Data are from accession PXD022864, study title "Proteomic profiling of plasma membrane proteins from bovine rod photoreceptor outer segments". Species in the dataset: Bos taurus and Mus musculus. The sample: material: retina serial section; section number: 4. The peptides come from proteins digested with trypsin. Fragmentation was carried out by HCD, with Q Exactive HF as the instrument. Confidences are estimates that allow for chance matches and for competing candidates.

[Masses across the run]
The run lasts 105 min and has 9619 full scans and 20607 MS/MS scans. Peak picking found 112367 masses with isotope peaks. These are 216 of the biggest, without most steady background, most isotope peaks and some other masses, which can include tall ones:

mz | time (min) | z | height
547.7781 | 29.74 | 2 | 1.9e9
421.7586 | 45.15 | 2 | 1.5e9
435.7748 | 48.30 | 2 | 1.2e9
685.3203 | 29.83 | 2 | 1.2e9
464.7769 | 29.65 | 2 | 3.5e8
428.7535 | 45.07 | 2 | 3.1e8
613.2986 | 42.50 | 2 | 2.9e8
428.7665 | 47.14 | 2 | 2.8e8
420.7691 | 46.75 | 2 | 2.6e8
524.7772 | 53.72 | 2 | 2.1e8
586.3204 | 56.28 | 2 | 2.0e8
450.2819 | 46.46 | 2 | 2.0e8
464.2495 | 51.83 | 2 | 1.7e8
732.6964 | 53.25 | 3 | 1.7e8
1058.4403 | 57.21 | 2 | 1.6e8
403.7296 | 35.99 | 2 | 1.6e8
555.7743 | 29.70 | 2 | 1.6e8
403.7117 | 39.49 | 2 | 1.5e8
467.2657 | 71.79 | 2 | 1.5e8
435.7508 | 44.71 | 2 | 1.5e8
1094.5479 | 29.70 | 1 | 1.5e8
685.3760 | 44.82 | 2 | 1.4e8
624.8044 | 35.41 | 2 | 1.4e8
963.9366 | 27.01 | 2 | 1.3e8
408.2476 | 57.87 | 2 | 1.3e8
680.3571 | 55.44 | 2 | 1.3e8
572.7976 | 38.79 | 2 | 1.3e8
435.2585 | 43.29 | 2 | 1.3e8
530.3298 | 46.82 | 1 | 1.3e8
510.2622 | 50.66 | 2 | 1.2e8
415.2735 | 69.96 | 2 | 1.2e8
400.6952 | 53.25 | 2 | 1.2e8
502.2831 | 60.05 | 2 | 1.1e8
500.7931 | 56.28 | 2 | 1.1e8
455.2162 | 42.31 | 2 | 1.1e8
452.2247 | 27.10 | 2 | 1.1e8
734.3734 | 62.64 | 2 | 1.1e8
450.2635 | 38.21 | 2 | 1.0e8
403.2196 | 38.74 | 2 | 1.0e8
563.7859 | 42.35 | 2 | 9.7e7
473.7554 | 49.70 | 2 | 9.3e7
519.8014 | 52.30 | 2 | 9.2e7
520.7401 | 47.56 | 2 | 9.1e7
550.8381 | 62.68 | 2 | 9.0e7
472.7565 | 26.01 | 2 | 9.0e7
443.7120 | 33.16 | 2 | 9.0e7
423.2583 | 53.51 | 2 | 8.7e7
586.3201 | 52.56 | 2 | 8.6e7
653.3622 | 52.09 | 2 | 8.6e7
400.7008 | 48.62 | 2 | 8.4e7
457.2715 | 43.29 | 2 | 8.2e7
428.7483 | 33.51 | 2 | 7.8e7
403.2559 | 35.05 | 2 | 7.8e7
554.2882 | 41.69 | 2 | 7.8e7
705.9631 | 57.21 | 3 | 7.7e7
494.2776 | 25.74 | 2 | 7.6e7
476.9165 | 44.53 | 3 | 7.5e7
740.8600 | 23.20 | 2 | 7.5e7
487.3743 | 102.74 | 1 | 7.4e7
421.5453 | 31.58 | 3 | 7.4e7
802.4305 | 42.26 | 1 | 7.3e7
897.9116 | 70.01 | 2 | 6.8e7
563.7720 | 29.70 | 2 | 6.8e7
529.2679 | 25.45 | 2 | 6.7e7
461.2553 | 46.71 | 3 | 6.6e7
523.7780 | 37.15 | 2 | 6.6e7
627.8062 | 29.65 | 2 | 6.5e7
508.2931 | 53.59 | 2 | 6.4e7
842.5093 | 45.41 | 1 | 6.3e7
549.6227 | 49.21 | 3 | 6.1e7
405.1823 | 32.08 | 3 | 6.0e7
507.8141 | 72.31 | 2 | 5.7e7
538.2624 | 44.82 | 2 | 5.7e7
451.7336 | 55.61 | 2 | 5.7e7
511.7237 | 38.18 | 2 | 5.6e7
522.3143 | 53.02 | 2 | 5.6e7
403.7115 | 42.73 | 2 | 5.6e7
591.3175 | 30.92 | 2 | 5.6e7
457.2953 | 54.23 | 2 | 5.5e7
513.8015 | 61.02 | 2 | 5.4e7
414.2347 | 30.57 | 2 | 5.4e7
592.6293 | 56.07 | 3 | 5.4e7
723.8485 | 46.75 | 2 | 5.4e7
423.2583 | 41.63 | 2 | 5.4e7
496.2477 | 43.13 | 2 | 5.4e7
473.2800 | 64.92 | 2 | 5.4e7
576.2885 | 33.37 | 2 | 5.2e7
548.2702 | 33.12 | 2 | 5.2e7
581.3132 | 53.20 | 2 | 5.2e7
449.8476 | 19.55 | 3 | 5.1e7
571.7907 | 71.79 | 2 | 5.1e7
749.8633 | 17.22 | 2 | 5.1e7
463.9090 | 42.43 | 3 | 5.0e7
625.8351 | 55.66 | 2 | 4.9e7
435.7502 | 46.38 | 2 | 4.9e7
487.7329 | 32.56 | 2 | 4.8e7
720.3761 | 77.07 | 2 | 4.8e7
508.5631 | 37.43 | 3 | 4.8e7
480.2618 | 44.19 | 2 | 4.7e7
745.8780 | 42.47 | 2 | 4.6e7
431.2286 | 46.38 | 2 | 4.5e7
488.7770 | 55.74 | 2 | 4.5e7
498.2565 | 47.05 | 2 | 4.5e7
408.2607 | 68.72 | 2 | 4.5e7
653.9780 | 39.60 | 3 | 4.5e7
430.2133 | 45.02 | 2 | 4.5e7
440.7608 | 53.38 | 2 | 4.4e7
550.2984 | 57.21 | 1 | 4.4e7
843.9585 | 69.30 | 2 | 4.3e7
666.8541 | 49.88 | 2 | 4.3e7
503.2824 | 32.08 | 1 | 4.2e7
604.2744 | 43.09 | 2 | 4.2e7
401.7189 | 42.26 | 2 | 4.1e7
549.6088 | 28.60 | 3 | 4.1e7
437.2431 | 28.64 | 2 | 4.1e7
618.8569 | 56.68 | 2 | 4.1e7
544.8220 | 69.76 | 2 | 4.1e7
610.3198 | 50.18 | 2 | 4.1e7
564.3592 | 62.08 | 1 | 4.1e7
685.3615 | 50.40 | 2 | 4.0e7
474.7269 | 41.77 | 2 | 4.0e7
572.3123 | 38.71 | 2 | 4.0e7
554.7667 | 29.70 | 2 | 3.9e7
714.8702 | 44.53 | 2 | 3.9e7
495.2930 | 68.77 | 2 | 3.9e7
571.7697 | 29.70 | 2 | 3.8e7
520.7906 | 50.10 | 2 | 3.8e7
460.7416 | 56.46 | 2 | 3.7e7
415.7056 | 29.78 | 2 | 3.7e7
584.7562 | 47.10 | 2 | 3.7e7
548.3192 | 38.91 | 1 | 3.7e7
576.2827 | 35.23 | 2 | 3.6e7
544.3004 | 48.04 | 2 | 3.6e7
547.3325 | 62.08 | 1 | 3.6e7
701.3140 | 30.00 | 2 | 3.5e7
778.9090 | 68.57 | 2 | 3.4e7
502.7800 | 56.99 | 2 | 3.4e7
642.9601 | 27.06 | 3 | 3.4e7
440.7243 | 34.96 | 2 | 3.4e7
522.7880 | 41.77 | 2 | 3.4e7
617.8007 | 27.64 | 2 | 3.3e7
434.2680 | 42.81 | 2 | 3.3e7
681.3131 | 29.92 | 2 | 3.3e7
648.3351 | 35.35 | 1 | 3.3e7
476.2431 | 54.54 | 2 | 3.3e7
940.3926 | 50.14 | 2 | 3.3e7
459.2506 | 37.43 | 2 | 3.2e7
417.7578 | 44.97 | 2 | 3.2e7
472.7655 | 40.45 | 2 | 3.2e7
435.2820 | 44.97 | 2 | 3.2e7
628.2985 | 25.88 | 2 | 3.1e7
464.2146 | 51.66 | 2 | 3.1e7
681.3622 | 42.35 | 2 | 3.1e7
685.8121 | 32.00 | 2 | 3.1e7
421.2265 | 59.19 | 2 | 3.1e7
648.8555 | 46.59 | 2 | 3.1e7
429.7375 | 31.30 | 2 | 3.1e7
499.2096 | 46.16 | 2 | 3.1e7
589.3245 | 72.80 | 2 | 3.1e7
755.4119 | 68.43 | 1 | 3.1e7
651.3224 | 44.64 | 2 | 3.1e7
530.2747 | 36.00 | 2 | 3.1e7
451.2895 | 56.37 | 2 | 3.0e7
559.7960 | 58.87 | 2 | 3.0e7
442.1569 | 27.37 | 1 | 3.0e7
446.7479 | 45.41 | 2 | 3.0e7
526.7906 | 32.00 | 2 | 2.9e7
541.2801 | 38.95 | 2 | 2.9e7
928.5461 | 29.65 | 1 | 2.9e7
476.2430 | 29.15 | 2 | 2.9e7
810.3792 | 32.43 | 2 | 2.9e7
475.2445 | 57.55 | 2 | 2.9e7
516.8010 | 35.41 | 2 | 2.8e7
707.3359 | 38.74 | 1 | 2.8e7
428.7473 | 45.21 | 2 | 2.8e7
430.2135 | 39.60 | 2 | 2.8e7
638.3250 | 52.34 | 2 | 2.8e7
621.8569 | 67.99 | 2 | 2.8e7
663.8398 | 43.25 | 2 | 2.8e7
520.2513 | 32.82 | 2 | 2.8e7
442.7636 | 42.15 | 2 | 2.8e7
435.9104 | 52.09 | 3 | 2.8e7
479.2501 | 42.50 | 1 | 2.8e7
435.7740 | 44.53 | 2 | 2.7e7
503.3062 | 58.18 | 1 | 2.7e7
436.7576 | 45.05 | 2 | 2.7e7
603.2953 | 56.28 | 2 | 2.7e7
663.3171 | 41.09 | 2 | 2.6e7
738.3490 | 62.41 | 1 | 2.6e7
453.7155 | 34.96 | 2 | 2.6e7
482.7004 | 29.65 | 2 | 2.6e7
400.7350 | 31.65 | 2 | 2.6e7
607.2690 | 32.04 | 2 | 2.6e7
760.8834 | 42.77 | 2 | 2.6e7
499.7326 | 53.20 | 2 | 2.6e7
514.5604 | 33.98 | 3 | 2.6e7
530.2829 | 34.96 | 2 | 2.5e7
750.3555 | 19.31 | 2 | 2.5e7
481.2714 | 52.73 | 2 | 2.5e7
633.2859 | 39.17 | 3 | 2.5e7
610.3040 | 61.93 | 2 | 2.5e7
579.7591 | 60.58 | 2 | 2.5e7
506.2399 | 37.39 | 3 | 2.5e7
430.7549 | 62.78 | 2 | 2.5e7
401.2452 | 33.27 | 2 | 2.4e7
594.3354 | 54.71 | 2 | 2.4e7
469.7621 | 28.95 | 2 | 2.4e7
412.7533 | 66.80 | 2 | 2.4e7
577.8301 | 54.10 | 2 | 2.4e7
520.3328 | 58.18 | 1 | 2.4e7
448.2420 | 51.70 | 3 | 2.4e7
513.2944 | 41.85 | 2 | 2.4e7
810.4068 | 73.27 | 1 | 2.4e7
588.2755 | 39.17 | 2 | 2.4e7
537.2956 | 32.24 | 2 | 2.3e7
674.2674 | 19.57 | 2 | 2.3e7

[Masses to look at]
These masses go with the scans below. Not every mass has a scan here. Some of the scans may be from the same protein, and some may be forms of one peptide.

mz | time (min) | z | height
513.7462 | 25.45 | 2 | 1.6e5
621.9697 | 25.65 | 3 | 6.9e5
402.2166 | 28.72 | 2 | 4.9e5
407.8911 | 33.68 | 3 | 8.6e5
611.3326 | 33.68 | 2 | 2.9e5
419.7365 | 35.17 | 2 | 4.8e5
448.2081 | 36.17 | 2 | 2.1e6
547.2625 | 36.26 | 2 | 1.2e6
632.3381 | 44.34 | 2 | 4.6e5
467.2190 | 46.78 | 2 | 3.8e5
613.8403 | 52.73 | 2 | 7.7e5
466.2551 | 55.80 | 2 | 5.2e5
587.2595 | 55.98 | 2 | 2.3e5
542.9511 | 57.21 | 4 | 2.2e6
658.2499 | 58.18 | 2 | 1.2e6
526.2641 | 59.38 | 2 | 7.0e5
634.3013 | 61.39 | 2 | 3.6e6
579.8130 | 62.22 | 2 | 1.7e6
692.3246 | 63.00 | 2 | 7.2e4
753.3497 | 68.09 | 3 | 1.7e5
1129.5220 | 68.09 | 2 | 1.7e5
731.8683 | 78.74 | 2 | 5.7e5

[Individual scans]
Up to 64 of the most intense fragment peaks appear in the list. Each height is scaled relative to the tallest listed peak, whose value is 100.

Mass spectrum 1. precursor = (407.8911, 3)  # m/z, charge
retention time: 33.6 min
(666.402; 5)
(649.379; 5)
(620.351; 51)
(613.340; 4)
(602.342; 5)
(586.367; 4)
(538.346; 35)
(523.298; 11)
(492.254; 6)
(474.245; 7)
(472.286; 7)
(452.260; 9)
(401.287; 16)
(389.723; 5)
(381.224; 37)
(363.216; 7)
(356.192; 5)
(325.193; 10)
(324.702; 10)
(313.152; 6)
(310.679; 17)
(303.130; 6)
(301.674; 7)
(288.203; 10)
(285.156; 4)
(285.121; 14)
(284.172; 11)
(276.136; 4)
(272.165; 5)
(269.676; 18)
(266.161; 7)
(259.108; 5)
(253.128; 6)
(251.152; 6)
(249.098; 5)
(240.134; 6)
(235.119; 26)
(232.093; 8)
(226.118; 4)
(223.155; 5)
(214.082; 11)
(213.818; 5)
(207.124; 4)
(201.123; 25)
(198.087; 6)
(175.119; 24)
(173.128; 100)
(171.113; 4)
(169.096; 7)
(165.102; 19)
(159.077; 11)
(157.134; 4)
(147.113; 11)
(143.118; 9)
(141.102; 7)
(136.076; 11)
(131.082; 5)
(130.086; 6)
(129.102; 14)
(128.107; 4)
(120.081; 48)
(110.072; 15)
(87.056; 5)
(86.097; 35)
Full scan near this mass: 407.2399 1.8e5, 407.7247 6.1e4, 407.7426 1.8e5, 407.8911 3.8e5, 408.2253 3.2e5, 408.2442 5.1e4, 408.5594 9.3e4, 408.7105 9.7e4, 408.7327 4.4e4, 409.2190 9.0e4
Likeliest peptide: SLASGSVPAAPHK
Match confidence: confident
Other contenders: none
From: Microtubule-associated protein 4 (Map4, P27546)
Peaks accounted for:
ion	m/z
immonium L/I	86.10
immonium H	110.07
y1-H2O	129.10
y1-NH3	130.09
int. AS-CO	131.08
int. PA-CO	141.10
y1	147.11
int. AS	159.08
int. PA	169.10
a2	173.13
b2	201.12
int. PH-CO	207.12
int. SGS-H2O	214.08
int. SGS	232.09
int. PH	235.12
int. PAA	240.13
y2-H2O	266.16
y2	284.17
int. ASGS	303.13
y6++	310.68
y3-H2O	363.22
y3	381.22
y4	452.26
int. PAAPH	474.25
y5	523.30
y6	620.35

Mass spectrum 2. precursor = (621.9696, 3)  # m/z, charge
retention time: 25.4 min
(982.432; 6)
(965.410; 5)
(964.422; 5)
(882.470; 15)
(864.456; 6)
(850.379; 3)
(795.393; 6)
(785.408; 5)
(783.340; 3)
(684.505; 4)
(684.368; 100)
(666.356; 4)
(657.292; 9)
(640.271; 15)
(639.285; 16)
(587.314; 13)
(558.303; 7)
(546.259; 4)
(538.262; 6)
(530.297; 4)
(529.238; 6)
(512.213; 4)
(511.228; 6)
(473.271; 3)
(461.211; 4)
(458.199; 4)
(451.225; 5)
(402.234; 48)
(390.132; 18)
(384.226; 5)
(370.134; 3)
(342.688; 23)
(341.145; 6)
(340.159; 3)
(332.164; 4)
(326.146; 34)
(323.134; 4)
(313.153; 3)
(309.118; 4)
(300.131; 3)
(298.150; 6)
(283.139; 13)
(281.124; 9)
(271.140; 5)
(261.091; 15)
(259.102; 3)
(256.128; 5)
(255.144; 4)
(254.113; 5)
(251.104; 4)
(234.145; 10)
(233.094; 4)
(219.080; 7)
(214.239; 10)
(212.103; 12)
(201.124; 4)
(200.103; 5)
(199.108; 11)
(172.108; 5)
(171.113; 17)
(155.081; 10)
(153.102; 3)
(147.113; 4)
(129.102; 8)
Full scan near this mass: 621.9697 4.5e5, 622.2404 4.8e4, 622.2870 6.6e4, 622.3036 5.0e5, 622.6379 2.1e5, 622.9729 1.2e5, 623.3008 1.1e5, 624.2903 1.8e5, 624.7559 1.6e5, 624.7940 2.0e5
Likeliest peptide: QAASGNQPGGNPTPGGAPASK
Match confidence: confident
Other contenders: none
From: a variant or close relative of Rod cGMP-specific 3',5'-cyclic phosphodiesterase subunit alpha (Pde6a, P27664)
Peaks accounted for:
ion	m/z
y1-H2O	129.10
y1	147.11
int. PG	155.08
int. PT-CO	171.11
a2	172.11
int. PT	199.11
b2	200.10
int. NP	212.10
y2	234.15
b3-NH3	254.11
int. TPG	256.13
int. SGN	259.10
b3	271.14
int. QPG	283.14
int. GNQ	300.13
int. NPT	313.15
int. PGGN	326.15
b4-H2O	340.16
b4-NH3	341.15
y8++	342.69
y4-H2O	384.23
y4	402.23
y5	473.27
b6-H2O	511.23
b6-NH3	512.21
b6	529.24
y6	530.30
y7	587.31
b7-H2O	639.29
b7-NH3	640.27
b7	657.29
y8-H2O	666.36
y8	684.37
y9	785.41
b10-H2O	850.38
y10-H2O	864.46
y10	882.47
b11-H2O	964.42
b11-NH3	965.41
b11	982.43

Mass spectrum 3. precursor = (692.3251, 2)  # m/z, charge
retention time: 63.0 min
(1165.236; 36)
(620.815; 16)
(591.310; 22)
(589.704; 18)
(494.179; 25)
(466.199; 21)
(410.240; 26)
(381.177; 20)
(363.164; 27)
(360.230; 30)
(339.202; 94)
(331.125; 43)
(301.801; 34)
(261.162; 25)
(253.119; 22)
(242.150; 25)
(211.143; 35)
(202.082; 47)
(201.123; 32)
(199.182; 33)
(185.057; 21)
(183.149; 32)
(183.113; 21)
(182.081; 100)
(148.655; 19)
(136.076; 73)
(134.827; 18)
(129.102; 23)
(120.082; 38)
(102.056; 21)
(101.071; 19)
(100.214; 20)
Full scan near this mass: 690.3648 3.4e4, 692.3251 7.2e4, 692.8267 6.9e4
Likeliest peptide: NSEYVAEPIQAY
Match confidence: confident
Other contenders: none
From: Xaa-Pro aminopeptidase 1 (Xpnpep1, Q6P1B1)
Peaks accounted for:
ion	m/z
immonium Q	101.07
immonium E	102.06
immonium Y	136.08
y1	182.08
b2-NH3	185.06
b2	202.08
y2	253.12
b3	331.13
int. PIQ	339.20
y3-H2O	363.16
y3	381.18
int. PIQA	410.24
y5	591.31

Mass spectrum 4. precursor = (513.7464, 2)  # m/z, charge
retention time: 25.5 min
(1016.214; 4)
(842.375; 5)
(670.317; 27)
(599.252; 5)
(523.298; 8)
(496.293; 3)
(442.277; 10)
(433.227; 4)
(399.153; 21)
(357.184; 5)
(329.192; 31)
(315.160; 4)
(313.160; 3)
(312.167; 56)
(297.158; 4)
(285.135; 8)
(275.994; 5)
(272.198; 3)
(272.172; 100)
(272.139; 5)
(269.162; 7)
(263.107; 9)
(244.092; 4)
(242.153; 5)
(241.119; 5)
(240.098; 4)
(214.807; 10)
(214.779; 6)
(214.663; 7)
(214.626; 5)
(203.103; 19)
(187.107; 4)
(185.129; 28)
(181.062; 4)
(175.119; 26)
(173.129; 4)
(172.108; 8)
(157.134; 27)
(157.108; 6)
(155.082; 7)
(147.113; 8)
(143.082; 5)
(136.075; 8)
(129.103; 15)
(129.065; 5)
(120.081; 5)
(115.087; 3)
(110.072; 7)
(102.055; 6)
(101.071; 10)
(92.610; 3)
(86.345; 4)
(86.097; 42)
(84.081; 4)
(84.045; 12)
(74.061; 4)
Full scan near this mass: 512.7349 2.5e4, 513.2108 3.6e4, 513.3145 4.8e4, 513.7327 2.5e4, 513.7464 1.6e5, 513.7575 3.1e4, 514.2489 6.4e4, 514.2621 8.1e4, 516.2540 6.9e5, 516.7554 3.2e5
Likeliest peptide: LAGDPGEDPR
Match confidence: confident
Other contenders: none
From: Chronophin (Pdxp, P60487)
Peaks accounted for:
ion	m/z
immonium E-H2O	84.05
immonium L/I	86.10
int. AG-CO	101.07
immonium E	102.06
int. AG	129.07
int. PG	155.08
y1-H2O	157.11
a2	157.13
y1	175.12
b2	185.13
b3	242.15
int. AGD	244.09
y2	272.17
b4	357.18
int. DPGE	399.15
y6	670.32
y8	842.38

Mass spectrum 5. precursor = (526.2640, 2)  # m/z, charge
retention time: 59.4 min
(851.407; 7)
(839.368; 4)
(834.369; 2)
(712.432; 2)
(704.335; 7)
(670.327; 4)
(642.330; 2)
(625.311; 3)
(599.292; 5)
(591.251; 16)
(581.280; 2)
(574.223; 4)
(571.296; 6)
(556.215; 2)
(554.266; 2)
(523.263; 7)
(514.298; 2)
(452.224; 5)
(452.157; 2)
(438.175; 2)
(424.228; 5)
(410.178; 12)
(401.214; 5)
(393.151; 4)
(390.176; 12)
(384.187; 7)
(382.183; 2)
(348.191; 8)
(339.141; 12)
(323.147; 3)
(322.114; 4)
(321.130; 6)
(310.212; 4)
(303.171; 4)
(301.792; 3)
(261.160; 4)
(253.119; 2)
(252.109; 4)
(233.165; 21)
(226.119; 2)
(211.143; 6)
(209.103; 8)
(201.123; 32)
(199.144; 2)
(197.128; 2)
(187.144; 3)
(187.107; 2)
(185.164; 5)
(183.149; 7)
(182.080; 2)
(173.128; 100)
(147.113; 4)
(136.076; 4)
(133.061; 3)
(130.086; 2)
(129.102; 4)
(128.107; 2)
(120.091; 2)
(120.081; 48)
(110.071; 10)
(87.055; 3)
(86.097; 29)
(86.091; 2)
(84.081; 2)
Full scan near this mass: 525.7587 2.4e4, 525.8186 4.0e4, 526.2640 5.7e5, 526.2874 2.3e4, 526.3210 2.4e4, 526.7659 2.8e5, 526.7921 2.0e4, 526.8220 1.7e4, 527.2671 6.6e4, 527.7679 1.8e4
Likeliest peptide: SLFISNHAY
Match confidence: confident
Other contenders: none
From: Fructose-bisphosphate aldolase A (Aldoa, P05064)
Peaks accounted for:
ion	m/z
immonium L/I	86.10
immonium N	87.06
immonium H	110.07
immonium F	120.08
immonium Y	136.08
a2	173.13
y1	182.08
b2	201.12
int. HA	209.10
int. LF-CO	233.17
int. NH	252.11
y2	253.12
int. LF	261.16
int. SNH-H2O	321.13
int. NHA	323.15
int. SNH	339.14
b3	348.19
y3	390.18
int. SNHA	410.18
int. ISNH	452.22
y5-NH3	574.22
y5	591.25
y6	704.34
y7-NH3	834.37
y7	851.41

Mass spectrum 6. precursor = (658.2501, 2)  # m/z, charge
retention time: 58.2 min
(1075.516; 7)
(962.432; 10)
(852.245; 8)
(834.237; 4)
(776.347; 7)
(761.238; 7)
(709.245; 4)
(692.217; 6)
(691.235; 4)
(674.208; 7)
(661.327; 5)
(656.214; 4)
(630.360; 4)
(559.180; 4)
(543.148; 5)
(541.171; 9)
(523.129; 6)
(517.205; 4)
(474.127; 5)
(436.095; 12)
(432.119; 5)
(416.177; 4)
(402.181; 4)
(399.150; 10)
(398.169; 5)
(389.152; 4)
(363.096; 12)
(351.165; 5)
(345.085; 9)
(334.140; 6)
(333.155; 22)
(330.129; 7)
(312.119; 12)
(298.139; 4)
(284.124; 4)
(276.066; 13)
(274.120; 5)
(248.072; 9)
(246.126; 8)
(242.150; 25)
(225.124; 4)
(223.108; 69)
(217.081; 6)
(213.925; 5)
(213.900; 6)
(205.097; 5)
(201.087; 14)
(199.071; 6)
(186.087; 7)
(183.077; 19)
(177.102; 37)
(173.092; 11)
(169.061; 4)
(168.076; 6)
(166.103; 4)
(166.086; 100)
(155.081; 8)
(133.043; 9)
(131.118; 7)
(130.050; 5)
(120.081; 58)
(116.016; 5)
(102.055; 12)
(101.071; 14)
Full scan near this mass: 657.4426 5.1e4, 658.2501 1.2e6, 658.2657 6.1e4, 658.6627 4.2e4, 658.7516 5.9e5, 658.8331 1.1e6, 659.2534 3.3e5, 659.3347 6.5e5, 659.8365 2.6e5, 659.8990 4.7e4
Likeliest peptide: EAESC(cam)DC(cam)LQGF
Match confidence: confident
Other contenders: none
From: Tubulin beta-5 chain (Tubb5, P99024) (or a close relative)
Peaks accounted for:
ion	m/z
immonium Q	101.07
a1	102.06
immonium F	120.08
immonium C(cam)	133.04
y1	166.09
a2	173.09
b2-H2O	183.08
int. QG	186.09
int. ES-H2O	199.07
b2	201.09
y2-H2O	205.10
int. ES	217.08
y2	223.11
int. LQ	242.15
int. C(cam)L-CO	246.13
int. SC(cam)	248.07
int. C(cam)L	274.12
int. C(cam)D	276.07
b3-H2O	312.12
b3	330.13
y3-H2O	333.16
y3-NH3	334.14
int. SC(cam)D-H2O	345.09
y3	351.17
int. SC(cam)D	363.10
b4-H2O	399.15
int. C(cam)LQ	402.18
int. C(cam)DC(cam)	436.10
int. DC(cam)LQ	517.21
int. SC(cam)DC(cam)	523.13
b5-H2O	559.18
b6-H2O	674.21
b6	692.22
b7-H2O	834.24
b7	852.25

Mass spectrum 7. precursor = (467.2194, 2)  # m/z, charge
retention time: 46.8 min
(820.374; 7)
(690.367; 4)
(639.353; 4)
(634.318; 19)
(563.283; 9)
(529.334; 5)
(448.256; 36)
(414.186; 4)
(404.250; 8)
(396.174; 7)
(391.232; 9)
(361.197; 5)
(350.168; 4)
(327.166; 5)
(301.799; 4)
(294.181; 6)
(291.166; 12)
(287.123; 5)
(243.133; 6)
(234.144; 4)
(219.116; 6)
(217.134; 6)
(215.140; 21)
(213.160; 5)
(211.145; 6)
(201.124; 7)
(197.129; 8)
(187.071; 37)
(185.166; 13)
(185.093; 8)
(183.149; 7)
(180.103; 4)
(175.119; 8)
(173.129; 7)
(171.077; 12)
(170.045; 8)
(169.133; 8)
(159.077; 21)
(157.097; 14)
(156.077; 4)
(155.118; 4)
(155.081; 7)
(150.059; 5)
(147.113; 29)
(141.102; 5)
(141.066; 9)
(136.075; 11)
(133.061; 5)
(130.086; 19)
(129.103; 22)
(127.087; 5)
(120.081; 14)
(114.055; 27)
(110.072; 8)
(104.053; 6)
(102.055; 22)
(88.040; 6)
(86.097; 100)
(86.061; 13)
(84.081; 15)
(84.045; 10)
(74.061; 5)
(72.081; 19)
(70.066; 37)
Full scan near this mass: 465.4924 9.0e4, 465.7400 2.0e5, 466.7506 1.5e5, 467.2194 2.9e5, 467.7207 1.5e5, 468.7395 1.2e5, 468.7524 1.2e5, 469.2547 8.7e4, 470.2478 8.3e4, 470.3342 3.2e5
Likeliest peptide: (ac)-AGEADGPFK
Match confidence: confident
Other contenders: none
From: Mannose-P-dolichol utilization defect 1 protein (Mpdu1, Q8R0J2)
Peaks accounted for:
ion	m/z
immonium P	70.07
immonium E-H2O	84.05
immonium K-NH3	84.08
a1	86.06
immonium D	88.04
immonium E	102.06
b1	114.06
immonium F	120.08
y1-H2O	129.10
y1-NH3	130.09
y1	147.11
b2	171.08
y2	294.18
y3	391.23
y4	448.26
y5	563.28
y6	634.32

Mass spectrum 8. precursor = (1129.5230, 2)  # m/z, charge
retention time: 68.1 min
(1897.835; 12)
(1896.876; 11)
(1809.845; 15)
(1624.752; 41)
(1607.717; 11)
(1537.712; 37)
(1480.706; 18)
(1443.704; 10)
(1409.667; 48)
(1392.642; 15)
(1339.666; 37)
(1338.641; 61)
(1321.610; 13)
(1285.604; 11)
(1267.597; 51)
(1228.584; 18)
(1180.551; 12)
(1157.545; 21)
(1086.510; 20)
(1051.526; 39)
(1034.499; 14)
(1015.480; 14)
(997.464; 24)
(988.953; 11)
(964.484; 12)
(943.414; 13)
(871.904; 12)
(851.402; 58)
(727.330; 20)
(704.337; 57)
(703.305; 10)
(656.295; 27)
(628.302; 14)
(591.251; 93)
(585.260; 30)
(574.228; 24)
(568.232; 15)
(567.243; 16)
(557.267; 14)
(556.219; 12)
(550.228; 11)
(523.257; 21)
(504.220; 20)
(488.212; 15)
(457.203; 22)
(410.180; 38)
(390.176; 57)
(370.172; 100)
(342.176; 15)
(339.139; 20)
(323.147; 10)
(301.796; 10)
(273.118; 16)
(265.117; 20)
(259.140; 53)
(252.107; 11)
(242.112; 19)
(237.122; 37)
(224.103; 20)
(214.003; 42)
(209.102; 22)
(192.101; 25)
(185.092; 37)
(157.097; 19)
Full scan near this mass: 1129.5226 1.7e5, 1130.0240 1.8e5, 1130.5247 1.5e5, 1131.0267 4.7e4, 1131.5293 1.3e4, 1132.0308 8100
Compared with scan 5, the neutral mass is about 1206.52 Da heavier. Recurring here: that scan's y3, y5, y6 and y7.
Likeliest peptide: YTPSGQSGAAASESLFISNHAY
Match confidence: confident
Other contenders: none
From: Fructose-bisphosphate aldolase A (Aldoa, P05064)
Peaks accounted for:
ion	m/z
int. PS-CO	157.10
int. PS	185.09
int. HA	209.10
int. PSG-H2O	224.10
a2	237.12
int. PSG	242.11
int. NH	252.11
b2	265.12
int. SGQ	273.12
int. NHA	323.15
int. SNH	339.14
int. PSGQ	370.17
y3	390.18
int. SNHA	410.18
int. PSGQS	457.20
b5-H2O	488.21
y4	504.22
y5-NH3	574.23
y5	591.25
b7-H2O	703.31
y6	704.34
y7	851.40
y8	964.48
y20-NH3++	988.95
y20++	997.46
y9-NH3	1034.50
y9	1051.53
y10	1180.55
y11	1267.60
y12-NH3	1321.61
y12	1338.64
y13-NH3	1392.64
y13	1409.67
y14	1480.71
y15	1537.71
y16-NH3	1607.72
y16	1624.75
y18	1809.85
y19	1896.88

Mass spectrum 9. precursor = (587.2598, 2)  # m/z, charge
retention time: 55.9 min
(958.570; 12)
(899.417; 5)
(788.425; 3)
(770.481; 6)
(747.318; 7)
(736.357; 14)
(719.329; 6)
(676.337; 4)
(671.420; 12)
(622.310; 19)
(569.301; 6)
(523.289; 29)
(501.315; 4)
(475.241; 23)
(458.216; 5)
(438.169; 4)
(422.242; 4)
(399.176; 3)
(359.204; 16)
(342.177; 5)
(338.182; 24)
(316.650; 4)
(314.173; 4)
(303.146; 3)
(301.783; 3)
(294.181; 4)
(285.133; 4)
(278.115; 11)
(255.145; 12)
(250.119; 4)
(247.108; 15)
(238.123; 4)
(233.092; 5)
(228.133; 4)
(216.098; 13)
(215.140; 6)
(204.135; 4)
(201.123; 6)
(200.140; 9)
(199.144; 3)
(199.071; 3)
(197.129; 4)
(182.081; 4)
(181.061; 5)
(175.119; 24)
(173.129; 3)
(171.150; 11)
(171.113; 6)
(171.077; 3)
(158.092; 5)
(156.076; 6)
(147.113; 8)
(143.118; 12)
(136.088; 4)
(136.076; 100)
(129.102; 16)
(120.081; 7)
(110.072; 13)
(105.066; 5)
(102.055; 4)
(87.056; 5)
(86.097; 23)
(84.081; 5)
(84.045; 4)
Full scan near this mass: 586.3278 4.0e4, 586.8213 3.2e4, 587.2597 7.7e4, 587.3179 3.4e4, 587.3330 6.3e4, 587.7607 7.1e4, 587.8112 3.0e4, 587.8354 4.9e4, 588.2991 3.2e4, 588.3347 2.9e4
Likeliest peptide: (pyro)-QYYNFHYR
Match confidence: confident
Other contenders: none
From: Rod cGMP-specific 3',5'-cyclic phosphodiesterase subunit alpha (Pde6a, P27664)
Peaks accounted for:
ion	m/z
a1	84.05
immonium N	87.06
immonium H	110.07
immonium F	120.08
immonium Y	136.08
y1-NH3	158.09
y1	175.12
a2	247.11
int. YN-CO	250.12
int. YN	278.12
int. FH	285.13
y4-NH3++	303.15
y2	338.18
int. NFH	399.18
b3	438.17
y3-NH3	458.22
y3	475.24
y4	622.31
y5-NH3	719.33
y5	736.36
y6	899.42

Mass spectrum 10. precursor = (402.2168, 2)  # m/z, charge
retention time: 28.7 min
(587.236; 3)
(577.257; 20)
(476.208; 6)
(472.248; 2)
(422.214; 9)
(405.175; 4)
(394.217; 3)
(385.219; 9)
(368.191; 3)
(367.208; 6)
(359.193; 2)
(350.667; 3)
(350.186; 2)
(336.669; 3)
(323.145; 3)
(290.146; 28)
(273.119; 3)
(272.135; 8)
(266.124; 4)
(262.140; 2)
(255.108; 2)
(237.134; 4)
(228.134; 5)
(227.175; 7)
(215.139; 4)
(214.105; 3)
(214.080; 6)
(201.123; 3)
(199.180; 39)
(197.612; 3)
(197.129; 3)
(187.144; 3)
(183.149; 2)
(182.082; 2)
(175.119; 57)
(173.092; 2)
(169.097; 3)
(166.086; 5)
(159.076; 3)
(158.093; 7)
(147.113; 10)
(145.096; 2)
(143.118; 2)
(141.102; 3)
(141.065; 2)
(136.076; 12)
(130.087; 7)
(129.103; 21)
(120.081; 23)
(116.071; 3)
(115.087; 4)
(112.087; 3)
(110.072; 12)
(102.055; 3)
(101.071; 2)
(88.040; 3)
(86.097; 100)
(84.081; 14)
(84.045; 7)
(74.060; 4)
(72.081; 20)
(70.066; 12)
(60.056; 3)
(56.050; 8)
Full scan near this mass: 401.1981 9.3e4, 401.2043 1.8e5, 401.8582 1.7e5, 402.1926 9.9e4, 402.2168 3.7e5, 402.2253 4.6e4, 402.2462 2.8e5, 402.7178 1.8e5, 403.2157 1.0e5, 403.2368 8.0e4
Likeliest peptide: LLTADDR
Match confidence: confident
Other contenders: none
From: Fructose-bisphosphate aldolase A (Aldoa, P05064)
Peaks accounted for:
ion	m/z
immonium T	74.06
immonium L/I	86.10
immonium D	88.04
immonium R-NH3	112.09
int. TA-CO	145.10
y1-NH3	158.09
int. TA	173.09
y1	175.12
int. LT-CO	187.14
int. LT-H2O	197.13
a2	199.18
int. LT	215.14
b2	227.18
y2-H2O	272.14
y2-NH3	273.12
y2	290.15
y6-H2O++	336.67
y3	405.18
y4	476.21
y5	577.26

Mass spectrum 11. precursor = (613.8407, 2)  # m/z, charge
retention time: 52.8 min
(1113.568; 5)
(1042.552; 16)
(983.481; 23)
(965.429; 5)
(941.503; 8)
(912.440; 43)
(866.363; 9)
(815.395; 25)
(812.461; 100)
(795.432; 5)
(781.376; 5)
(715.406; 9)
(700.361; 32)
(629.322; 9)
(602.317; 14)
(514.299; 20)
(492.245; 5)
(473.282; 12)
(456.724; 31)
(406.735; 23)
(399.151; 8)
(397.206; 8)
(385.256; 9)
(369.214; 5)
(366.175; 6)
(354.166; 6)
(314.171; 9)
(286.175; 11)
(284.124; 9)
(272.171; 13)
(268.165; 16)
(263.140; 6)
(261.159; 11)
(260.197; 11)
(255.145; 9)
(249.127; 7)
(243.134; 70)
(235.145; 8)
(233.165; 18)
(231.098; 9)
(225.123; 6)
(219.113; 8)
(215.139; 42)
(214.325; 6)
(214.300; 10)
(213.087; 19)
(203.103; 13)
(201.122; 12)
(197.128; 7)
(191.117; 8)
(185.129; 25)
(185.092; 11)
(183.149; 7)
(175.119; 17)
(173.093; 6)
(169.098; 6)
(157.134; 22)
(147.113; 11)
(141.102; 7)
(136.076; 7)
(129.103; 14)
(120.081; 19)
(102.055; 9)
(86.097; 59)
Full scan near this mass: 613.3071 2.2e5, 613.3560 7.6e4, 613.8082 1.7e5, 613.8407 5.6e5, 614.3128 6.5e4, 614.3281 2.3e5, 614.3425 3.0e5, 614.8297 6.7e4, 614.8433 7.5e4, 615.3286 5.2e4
Likeliest peptide: LATEPLEQAVR
Match confidence: confident
Other contenders: none
From: Cysteine--tRNA ligase, cytoplasmic (Cars1, Q9ER72)
Peaks accounted for:
ion	m/z
immonium L/I	86.10
immonium E	102.06
a2	157.13
y1	175.12
b2	185.13
b3-H2O	268.17
b3	286.18
b4-H2O	397.21
y7++	406.74
y4	473.28
y5	602.32
y6	715.41
y7-NH3	795.43
y7	812.46
y8	941.50
y9	1042.55
Probable co-eluting peptide: LEAPDADELPR/2 at m/z 613.31, with b2 243.13, y2 272.17, b3 314.17, y3 385.26, y4 514.30, y5 629.32, y6 700.36, y8 912.44, y9 983.48

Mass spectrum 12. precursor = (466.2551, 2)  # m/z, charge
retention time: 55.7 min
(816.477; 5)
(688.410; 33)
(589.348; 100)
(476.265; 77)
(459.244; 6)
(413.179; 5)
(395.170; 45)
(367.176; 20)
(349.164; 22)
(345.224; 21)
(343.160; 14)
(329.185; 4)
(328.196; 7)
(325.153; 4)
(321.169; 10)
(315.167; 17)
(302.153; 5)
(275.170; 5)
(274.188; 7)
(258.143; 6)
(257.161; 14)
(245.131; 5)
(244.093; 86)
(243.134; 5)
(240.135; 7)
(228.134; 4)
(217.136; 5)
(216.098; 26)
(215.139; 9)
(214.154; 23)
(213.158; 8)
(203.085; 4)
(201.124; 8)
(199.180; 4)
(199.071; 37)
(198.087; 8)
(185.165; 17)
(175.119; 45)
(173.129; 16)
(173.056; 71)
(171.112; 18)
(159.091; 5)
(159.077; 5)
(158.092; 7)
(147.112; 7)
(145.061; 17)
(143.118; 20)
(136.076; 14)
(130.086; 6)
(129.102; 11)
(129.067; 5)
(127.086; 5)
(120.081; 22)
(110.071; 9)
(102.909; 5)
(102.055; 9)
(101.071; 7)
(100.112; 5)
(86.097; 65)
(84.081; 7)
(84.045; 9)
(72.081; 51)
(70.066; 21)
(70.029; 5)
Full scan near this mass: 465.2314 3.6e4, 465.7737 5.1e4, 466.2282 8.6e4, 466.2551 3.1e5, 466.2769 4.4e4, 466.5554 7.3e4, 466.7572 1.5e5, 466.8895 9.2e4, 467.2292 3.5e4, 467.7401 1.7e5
Likeliest peptide: N(deam)GAVIMAVR
Match confidence: confident
Other contenders: none
From: Peroxiredoxin-like 2A (Prxl2a, Q9CYH2)
Peaks accounted for:
ion	m/z
immonium V	72.08
immonium L/I	86.10
int. GA-CO	101.07
int. GA	129.07
int. AV-CO	143.12
a2	145.06
y1-NH3	158.09
int. AV	171.11
b2	173.06
y1	175.12
int. VI-CO	185.17
int. MA	203.09
int. VI	213.16
a3	216.10
int. IM-CO	217.14
int. GAV	228.13
b3	244.09
int. IM	245.13
y2-NH3	257.16
y2	274.19
int. MAV	302.15
a4	315.17
b4-H2O	325.15
y3-NH3	328.20
b4	343.16
y3	345.22
y4	476.27
y5	589.35
y8	816.48

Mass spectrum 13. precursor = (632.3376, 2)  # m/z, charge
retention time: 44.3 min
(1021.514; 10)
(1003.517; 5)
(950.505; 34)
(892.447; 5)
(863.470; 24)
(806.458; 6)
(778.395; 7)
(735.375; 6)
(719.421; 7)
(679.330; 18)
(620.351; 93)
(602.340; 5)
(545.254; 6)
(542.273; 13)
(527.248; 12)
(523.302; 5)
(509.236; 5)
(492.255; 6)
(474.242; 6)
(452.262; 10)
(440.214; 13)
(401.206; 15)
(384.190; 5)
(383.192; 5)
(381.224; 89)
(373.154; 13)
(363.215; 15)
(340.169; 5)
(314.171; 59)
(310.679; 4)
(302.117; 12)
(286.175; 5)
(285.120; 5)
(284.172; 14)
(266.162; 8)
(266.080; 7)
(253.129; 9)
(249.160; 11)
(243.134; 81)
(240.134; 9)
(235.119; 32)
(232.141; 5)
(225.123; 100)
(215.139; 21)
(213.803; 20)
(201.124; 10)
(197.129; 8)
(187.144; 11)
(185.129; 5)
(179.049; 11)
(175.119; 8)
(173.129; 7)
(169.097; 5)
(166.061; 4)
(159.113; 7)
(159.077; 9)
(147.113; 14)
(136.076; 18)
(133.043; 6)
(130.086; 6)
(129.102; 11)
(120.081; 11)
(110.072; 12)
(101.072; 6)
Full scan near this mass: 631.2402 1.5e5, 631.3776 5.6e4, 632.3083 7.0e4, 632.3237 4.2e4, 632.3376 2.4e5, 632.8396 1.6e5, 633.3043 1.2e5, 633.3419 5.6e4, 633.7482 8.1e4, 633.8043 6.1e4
Against scan 1, this peptide measures about 42.01 Da heavier. The peaks in common include that scan's y1, y2, y3, y4, y5, y6 and y6++. Shifted by that mass: scan 1's b2 to 243.13.
Likeliest peptide: (ac)-SLASGSVPAAPHK
Match confidence: confident
Other contenders: none
From: Microtubule-associated protein 4 (Map4, P27546)
Peaks accounted for:
ion	m/z
immonium H	110.07
y1-H2O	129.10
y1-NH3	130.09
y1	147.11
int. AS	159.08
int. PA	169.10
int. LA	185.13
int. VP	197.13
a2	215.14
b2-H2O	225.12
int. PH	235.12
int. PAA	240.13
b2	243.13
y2-H2O	266.16
y2	284.17
a3	286.18
y6++	310.68
b3	314.17
y3-H2O	363.22
y3	381.22
b4-H2O	383.19
b4	401.21
b5-H2O	440.21
y4	452.26
y5	523.30
b6-H2O	527.25
b6	545.25
y6	620.35
y7	719.42
y8	806.46
y9	863.47
y10	950.51

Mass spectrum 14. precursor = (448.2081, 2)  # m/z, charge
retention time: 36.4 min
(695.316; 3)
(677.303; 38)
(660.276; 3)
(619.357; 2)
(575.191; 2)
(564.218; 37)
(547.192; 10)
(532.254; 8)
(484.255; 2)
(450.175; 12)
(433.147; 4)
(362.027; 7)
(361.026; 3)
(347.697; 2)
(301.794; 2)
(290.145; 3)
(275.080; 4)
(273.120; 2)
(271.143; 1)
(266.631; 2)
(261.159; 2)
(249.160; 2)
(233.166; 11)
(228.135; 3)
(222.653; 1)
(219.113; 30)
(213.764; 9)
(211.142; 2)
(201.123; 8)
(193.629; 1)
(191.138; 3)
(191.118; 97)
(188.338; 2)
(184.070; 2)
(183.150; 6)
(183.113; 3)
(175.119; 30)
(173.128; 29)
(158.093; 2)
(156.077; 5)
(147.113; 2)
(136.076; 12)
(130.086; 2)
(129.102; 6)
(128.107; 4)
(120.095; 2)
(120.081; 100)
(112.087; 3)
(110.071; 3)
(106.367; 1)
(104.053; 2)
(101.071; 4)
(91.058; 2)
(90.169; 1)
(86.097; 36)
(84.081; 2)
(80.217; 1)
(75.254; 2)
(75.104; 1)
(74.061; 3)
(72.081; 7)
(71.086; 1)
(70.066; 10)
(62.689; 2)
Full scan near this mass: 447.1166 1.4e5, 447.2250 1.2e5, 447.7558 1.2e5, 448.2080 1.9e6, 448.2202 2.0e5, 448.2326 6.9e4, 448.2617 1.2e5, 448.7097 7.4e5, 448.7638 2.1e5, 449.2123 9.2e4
Likeliest peptide: AFLNC(cam)DR
Match confidence: confident
Other contenders: none
From: Rod cGMP-specific 3',5'-cyclic phosphodiesterase subunit alpha (Pde6a, P27664)
Peaks accounted for:
ion	m/z
immonium L/I	86.10
immonium R-NH3	112.09
immonium F	120.08
y1-NH3	158.09
y1	175.12
a2	191.12
b2	219.11
int. LN	228.14
int. FL-CO	233.17
int. FL	261.16
y2-NH3	273.12
int. NC(cam)	275.08
y2	290.15
y3-NH3	433.15
y3	450.18
y4-NH3	547.19
y4	564.22
y5-NH3	660.28
y5	677.30

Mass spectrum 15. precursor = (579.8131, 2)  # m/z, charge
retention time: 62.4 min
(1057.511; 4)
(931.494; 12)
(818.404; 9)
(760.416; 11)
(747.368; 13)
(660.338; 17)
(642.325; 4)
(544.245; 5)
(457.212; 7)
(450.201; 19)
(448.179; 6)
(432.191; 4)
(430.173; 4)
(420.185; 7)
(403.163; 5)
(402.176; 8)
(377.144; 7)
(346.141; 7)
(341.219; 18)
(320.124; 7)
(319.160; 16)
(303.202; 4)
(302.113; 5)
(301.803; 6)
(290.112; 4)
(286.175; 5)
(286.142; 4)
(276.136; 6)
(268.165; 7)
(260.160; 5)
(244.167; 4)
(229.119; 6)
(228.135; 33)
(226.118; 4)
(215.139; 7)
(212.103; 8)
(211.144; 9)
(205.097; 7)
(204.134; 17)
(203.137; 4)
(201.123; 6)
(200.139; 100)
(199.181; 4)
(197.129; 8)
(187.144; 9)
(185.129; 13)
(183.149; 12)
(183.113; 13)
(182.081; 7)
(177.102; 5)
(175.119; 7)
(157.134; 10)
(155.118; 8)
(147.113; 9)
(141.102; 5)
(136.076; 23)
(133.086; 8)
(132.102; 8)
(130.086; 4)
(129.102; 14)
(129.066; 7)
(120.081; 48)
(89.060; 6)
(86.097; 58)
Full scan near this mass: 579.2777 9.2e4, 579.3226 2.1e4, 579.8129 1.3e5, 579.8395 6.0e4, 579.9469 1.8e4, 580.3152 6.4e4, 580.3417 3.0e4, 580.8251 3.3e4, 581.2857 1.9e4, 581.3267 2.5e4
Likeliest peptide: NILASPIMN(deam)GK
Match confidence: confident
Other contenders: none
From: Rod cGMP-specific 3',5'-cyclic phosphodiesterase subunit alpha (Pde6a, P27664)
Peaks accounted for:
ion	m/z
immonium L/I	86.10
y1-H2O	129.10
y1-NH3	130.09
y1	147.11
int. LA-CO	157.13
int. PI-CO	183.15
int. LA	185.13
a2	200.14
y2	204.13
int. PI	211.14
b2	228.14
y3	319.16
b3	341.22
y4-H2O	432.19
y4	450.20
int. PIMN(deam)	457.21
y6	660.34
y7	747.37
y8	818.40
y9	931.49

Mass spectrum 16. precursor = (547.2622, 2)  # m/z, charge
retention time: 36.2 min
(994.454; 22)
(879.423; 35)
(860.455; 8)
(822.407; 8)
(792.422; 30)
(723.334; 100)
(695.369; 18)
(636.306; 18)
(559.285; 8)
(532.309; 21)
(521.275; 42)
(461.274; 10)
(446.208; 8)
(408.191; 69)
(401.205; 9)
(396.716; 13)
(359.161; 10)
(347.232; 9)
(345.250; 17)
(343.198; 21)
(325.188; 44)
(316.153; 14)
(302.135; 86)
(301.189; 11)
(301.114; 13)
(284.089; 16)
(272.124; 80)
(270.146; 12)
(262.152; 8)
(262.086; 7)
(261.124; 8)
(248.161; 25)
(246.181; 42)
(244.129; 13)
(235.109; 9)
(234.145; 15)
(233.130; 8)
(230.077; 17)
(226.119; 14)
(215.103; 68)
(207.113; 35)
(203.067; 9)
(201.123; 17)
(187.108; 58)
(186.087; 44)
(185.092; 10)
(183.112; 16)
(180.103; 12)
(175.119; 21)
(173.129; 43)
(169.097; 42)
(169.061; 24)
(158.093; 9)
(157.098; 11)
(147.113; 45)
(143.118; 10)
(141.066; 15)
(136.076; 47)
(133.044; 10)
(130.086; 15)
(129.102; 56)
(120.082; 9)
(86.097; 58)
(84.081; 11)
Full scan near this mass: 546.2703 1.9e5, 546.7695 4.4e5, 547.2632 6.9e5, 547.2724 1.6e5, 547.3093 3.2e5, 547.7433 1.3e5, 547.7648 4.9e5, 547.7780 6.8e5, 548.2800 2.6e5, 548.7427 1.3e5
Likeliest peptide: VDGVSDIC(cam)TK
Match confidence: confident
Other contenders: none
From: BOS complex subunit NOMO1 (Nomo1, Q6GQT9)
Peaks accounted for:
ion	m/z
immonium K-NH3	84.08
immonium L/I	86.10
y1-H2O	129.10
y1-NH3	130.09
immonium C(cam)	133.04
y1	147.11
int. GV	157.10
a2	187.11
int. SD	203.07
b2	215.10
a3	244.13
y2	248.16
int. C(cam)T	262.09
b3	272.12
int. VSD	302.14
int. SDI	316.15
y3	408.19
y4	521.28
y5	636.31
y6	723.33
y7	822.41
y8	879.42
y9	994.45

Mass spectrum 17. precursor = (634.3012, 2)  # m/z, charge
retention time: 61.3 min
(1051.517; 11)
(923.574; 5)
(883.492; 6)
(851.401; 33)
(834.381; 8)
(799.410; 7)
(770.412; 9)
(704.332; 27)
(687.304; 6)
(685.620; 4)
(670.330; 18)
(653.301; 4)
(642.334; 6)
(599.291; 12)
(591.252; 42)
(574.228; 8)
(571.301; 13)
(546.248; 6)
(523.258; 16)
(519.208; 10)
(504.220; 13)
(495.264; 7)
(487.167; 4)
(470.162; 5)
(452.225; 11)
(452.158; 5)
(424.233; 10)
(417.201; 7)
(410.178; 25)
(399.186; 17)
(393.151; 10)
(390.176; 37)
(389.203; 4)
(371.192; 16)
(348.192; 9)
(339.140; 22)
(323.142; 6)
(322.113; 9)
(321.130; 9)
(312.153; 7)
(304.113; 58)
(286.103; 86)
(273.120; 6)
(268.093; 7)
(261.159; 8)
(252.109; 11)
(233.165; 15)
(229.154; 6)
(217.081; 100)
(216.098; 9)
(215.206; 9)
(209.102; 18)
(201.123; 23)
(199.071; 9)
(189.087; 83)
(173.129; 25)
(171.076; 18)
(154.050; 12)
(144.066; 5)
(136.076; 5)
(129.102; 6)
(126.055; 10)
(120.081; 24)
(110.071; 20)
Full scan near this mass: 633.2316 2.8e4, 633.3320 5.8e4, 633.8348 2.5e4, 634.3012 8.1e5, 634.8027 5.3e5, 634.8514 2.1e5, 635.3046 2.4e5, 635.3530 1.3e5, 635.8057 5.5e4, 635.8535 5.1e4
Compared with scan 5, this peptide measures about 216.07 Da heavier. Recurring here: scan 5's y3, y5, y6 and y7. Shifted by that mass: scan 5's b2 to 417.20 (b4 here).
Likeliest peptide: SESLFISNHAY
Match confidence: confident
Other contenders: none
From: Fructose-bisphosphate aldolase A (Aldoa, P05064)
Peaks accounted for:
ion	m/z
immonium H	110.07
immonium F	120.08
immonium Y	136.08
int. SL-CO	173.13
a2	189.09
b2-H2O	199.07
int. SL	201.12
int. HA	209.10
b2	217.08
int. LF-CO	233.17
int. NH	252.11
int. LF	261.16
b3-H2O	286.10
b3	304.11
int. SNH-H2O	321.13
int. SNH	339.14
int. SLF	348.19
a4	389.20
y3	390.18
b4-H2O	399.19
int. SNHA	410.18
b4	417.20
int. ISNH	452.23
y4	504.22
b5-H2O	546.25
y5-NH3	574.23
y5	591.25
y6-NH3	687.30
y6	704.33
y7-NH3	834.38
y7	851.40
y9	1051.52

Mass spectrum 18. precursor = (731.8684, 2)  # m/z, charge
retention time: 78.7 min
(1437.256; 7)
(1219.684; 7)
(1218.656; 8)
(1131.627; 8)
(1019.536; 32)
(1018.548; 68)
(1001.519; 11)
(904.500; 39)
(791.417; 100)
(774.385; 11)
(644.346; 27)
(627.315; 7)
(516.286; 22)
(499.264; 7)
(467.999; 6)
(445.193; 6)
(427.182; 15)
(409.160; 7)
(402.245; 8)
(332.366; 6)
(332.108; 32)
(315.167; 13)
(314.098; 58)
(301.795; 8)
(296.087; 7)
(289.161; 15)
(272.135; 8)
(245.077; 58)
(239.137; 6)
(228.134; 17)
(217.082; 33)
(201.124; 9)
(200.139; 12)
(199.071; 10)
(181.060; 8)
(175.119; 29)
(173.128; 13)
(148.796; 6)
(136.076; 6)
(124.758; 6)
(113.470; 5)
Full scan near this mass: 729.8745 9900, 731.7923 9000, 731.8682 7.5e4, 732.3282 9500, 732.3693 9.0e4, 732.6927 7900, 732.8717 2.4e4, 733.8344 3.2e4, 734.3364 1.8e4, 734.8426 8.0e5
Likeliest peptide: DESLNIFQNLNR
Match confidence: confident
Other contenders: none
From: Rod cGMP-specific 3',5'-cyclic phosphodiesterase subunit alpha (Pde6a, P27664)
Peaks accounted for:
ion	m/z
int. SL-CO	173.13
y1	175.12
int. LN-CO	200.14
int. SL	201.12
a2	217.08
int. LN	228.13
b2	245.08
y2-NH3	272.14
y2	289.16
b3-H2O	314.10
int. SLN	315.17
b3	332.11
y3	402.25
b4-H2O	427.18
b4	445.19
y4-NH3	499.26
y4	516.29
y5-NH3	627.32
y5	644.35
y6-NH3	774.39
y6	791.42
y7	904.50
y8-NH3	1001.52
y8	1018.55
y9	1131.63
y10	1218.66

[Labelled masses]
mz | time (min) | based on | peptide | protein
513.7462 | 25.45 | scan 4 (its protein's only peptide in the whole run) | LAGDPGEDPR | Pdxp (rests on one peptide)
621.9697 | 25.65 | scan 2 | QAASGNQPGGNPTPGGAPASK | a variant or close relative of Pde6a
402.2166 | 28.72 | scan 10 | LLTADDR | Aldoa
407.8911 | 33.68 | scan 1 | SLASGSVPAAPHK | Map4
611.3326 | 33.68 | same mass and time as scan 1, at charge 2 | SLASGSVPAAPHK | Map4
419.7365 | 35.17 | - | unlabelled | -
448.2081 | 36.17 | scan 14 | AFLNC(cam)DR | Pde6a
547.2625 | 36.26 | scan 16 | VDGVSDIC(cam)TK | Nomo1
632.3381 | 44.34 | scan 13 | (ac)-SLASGSVPAAPHK | Map4
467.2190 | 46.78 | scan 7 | (ac)-AGEADGPFK | Mpdu1
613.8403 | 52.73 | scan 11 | LATEPLEQAVR | Cars1
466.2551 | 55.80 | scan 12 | N(deam)GAVIMAVR | Prxl2a
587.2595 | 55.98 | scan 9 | (pyro)-QYYNFHYR | Pde6a
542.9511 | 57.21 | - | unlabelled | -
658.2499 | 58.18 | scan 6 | EAESC(cam)DC(cam)LQGF | Tubb5 (or a close relative)
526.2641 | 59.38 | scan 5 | SLFISNHAY | Aldoa
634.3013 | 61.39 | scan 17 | SESLFISNHAY | Aldoa
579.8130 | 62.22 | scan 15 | NILASPIMN(deam)GK | Pde6a
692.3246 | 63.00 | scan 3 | NSEYVAEPIQAY | Xpnpep1
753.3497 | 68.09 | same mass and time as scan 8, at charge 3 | YTPSGQSGAAASESLFISNHAY | Aldoa
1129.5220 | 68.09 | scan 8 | YTPSGQSGAAASESLFISNHAY | Aldoa
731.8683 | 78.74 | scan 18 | DESLNIFQNLNR | Pde6a

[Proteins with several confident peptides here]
- Scans 2, 9, 14, 15 and 18: 5 peptides of Rod cGMP-specific 3',5'-cyclic phosphodiesterase subunit alpha (Pde6a, P27664) or of its close relatives.
- Scans 5, 8, 10 and 17: 4 peptides of Fructose-bisphosphate aldolase A (Aldoa, P05064). These scans cover residues 63-69 and 343-364 of its 364 residues.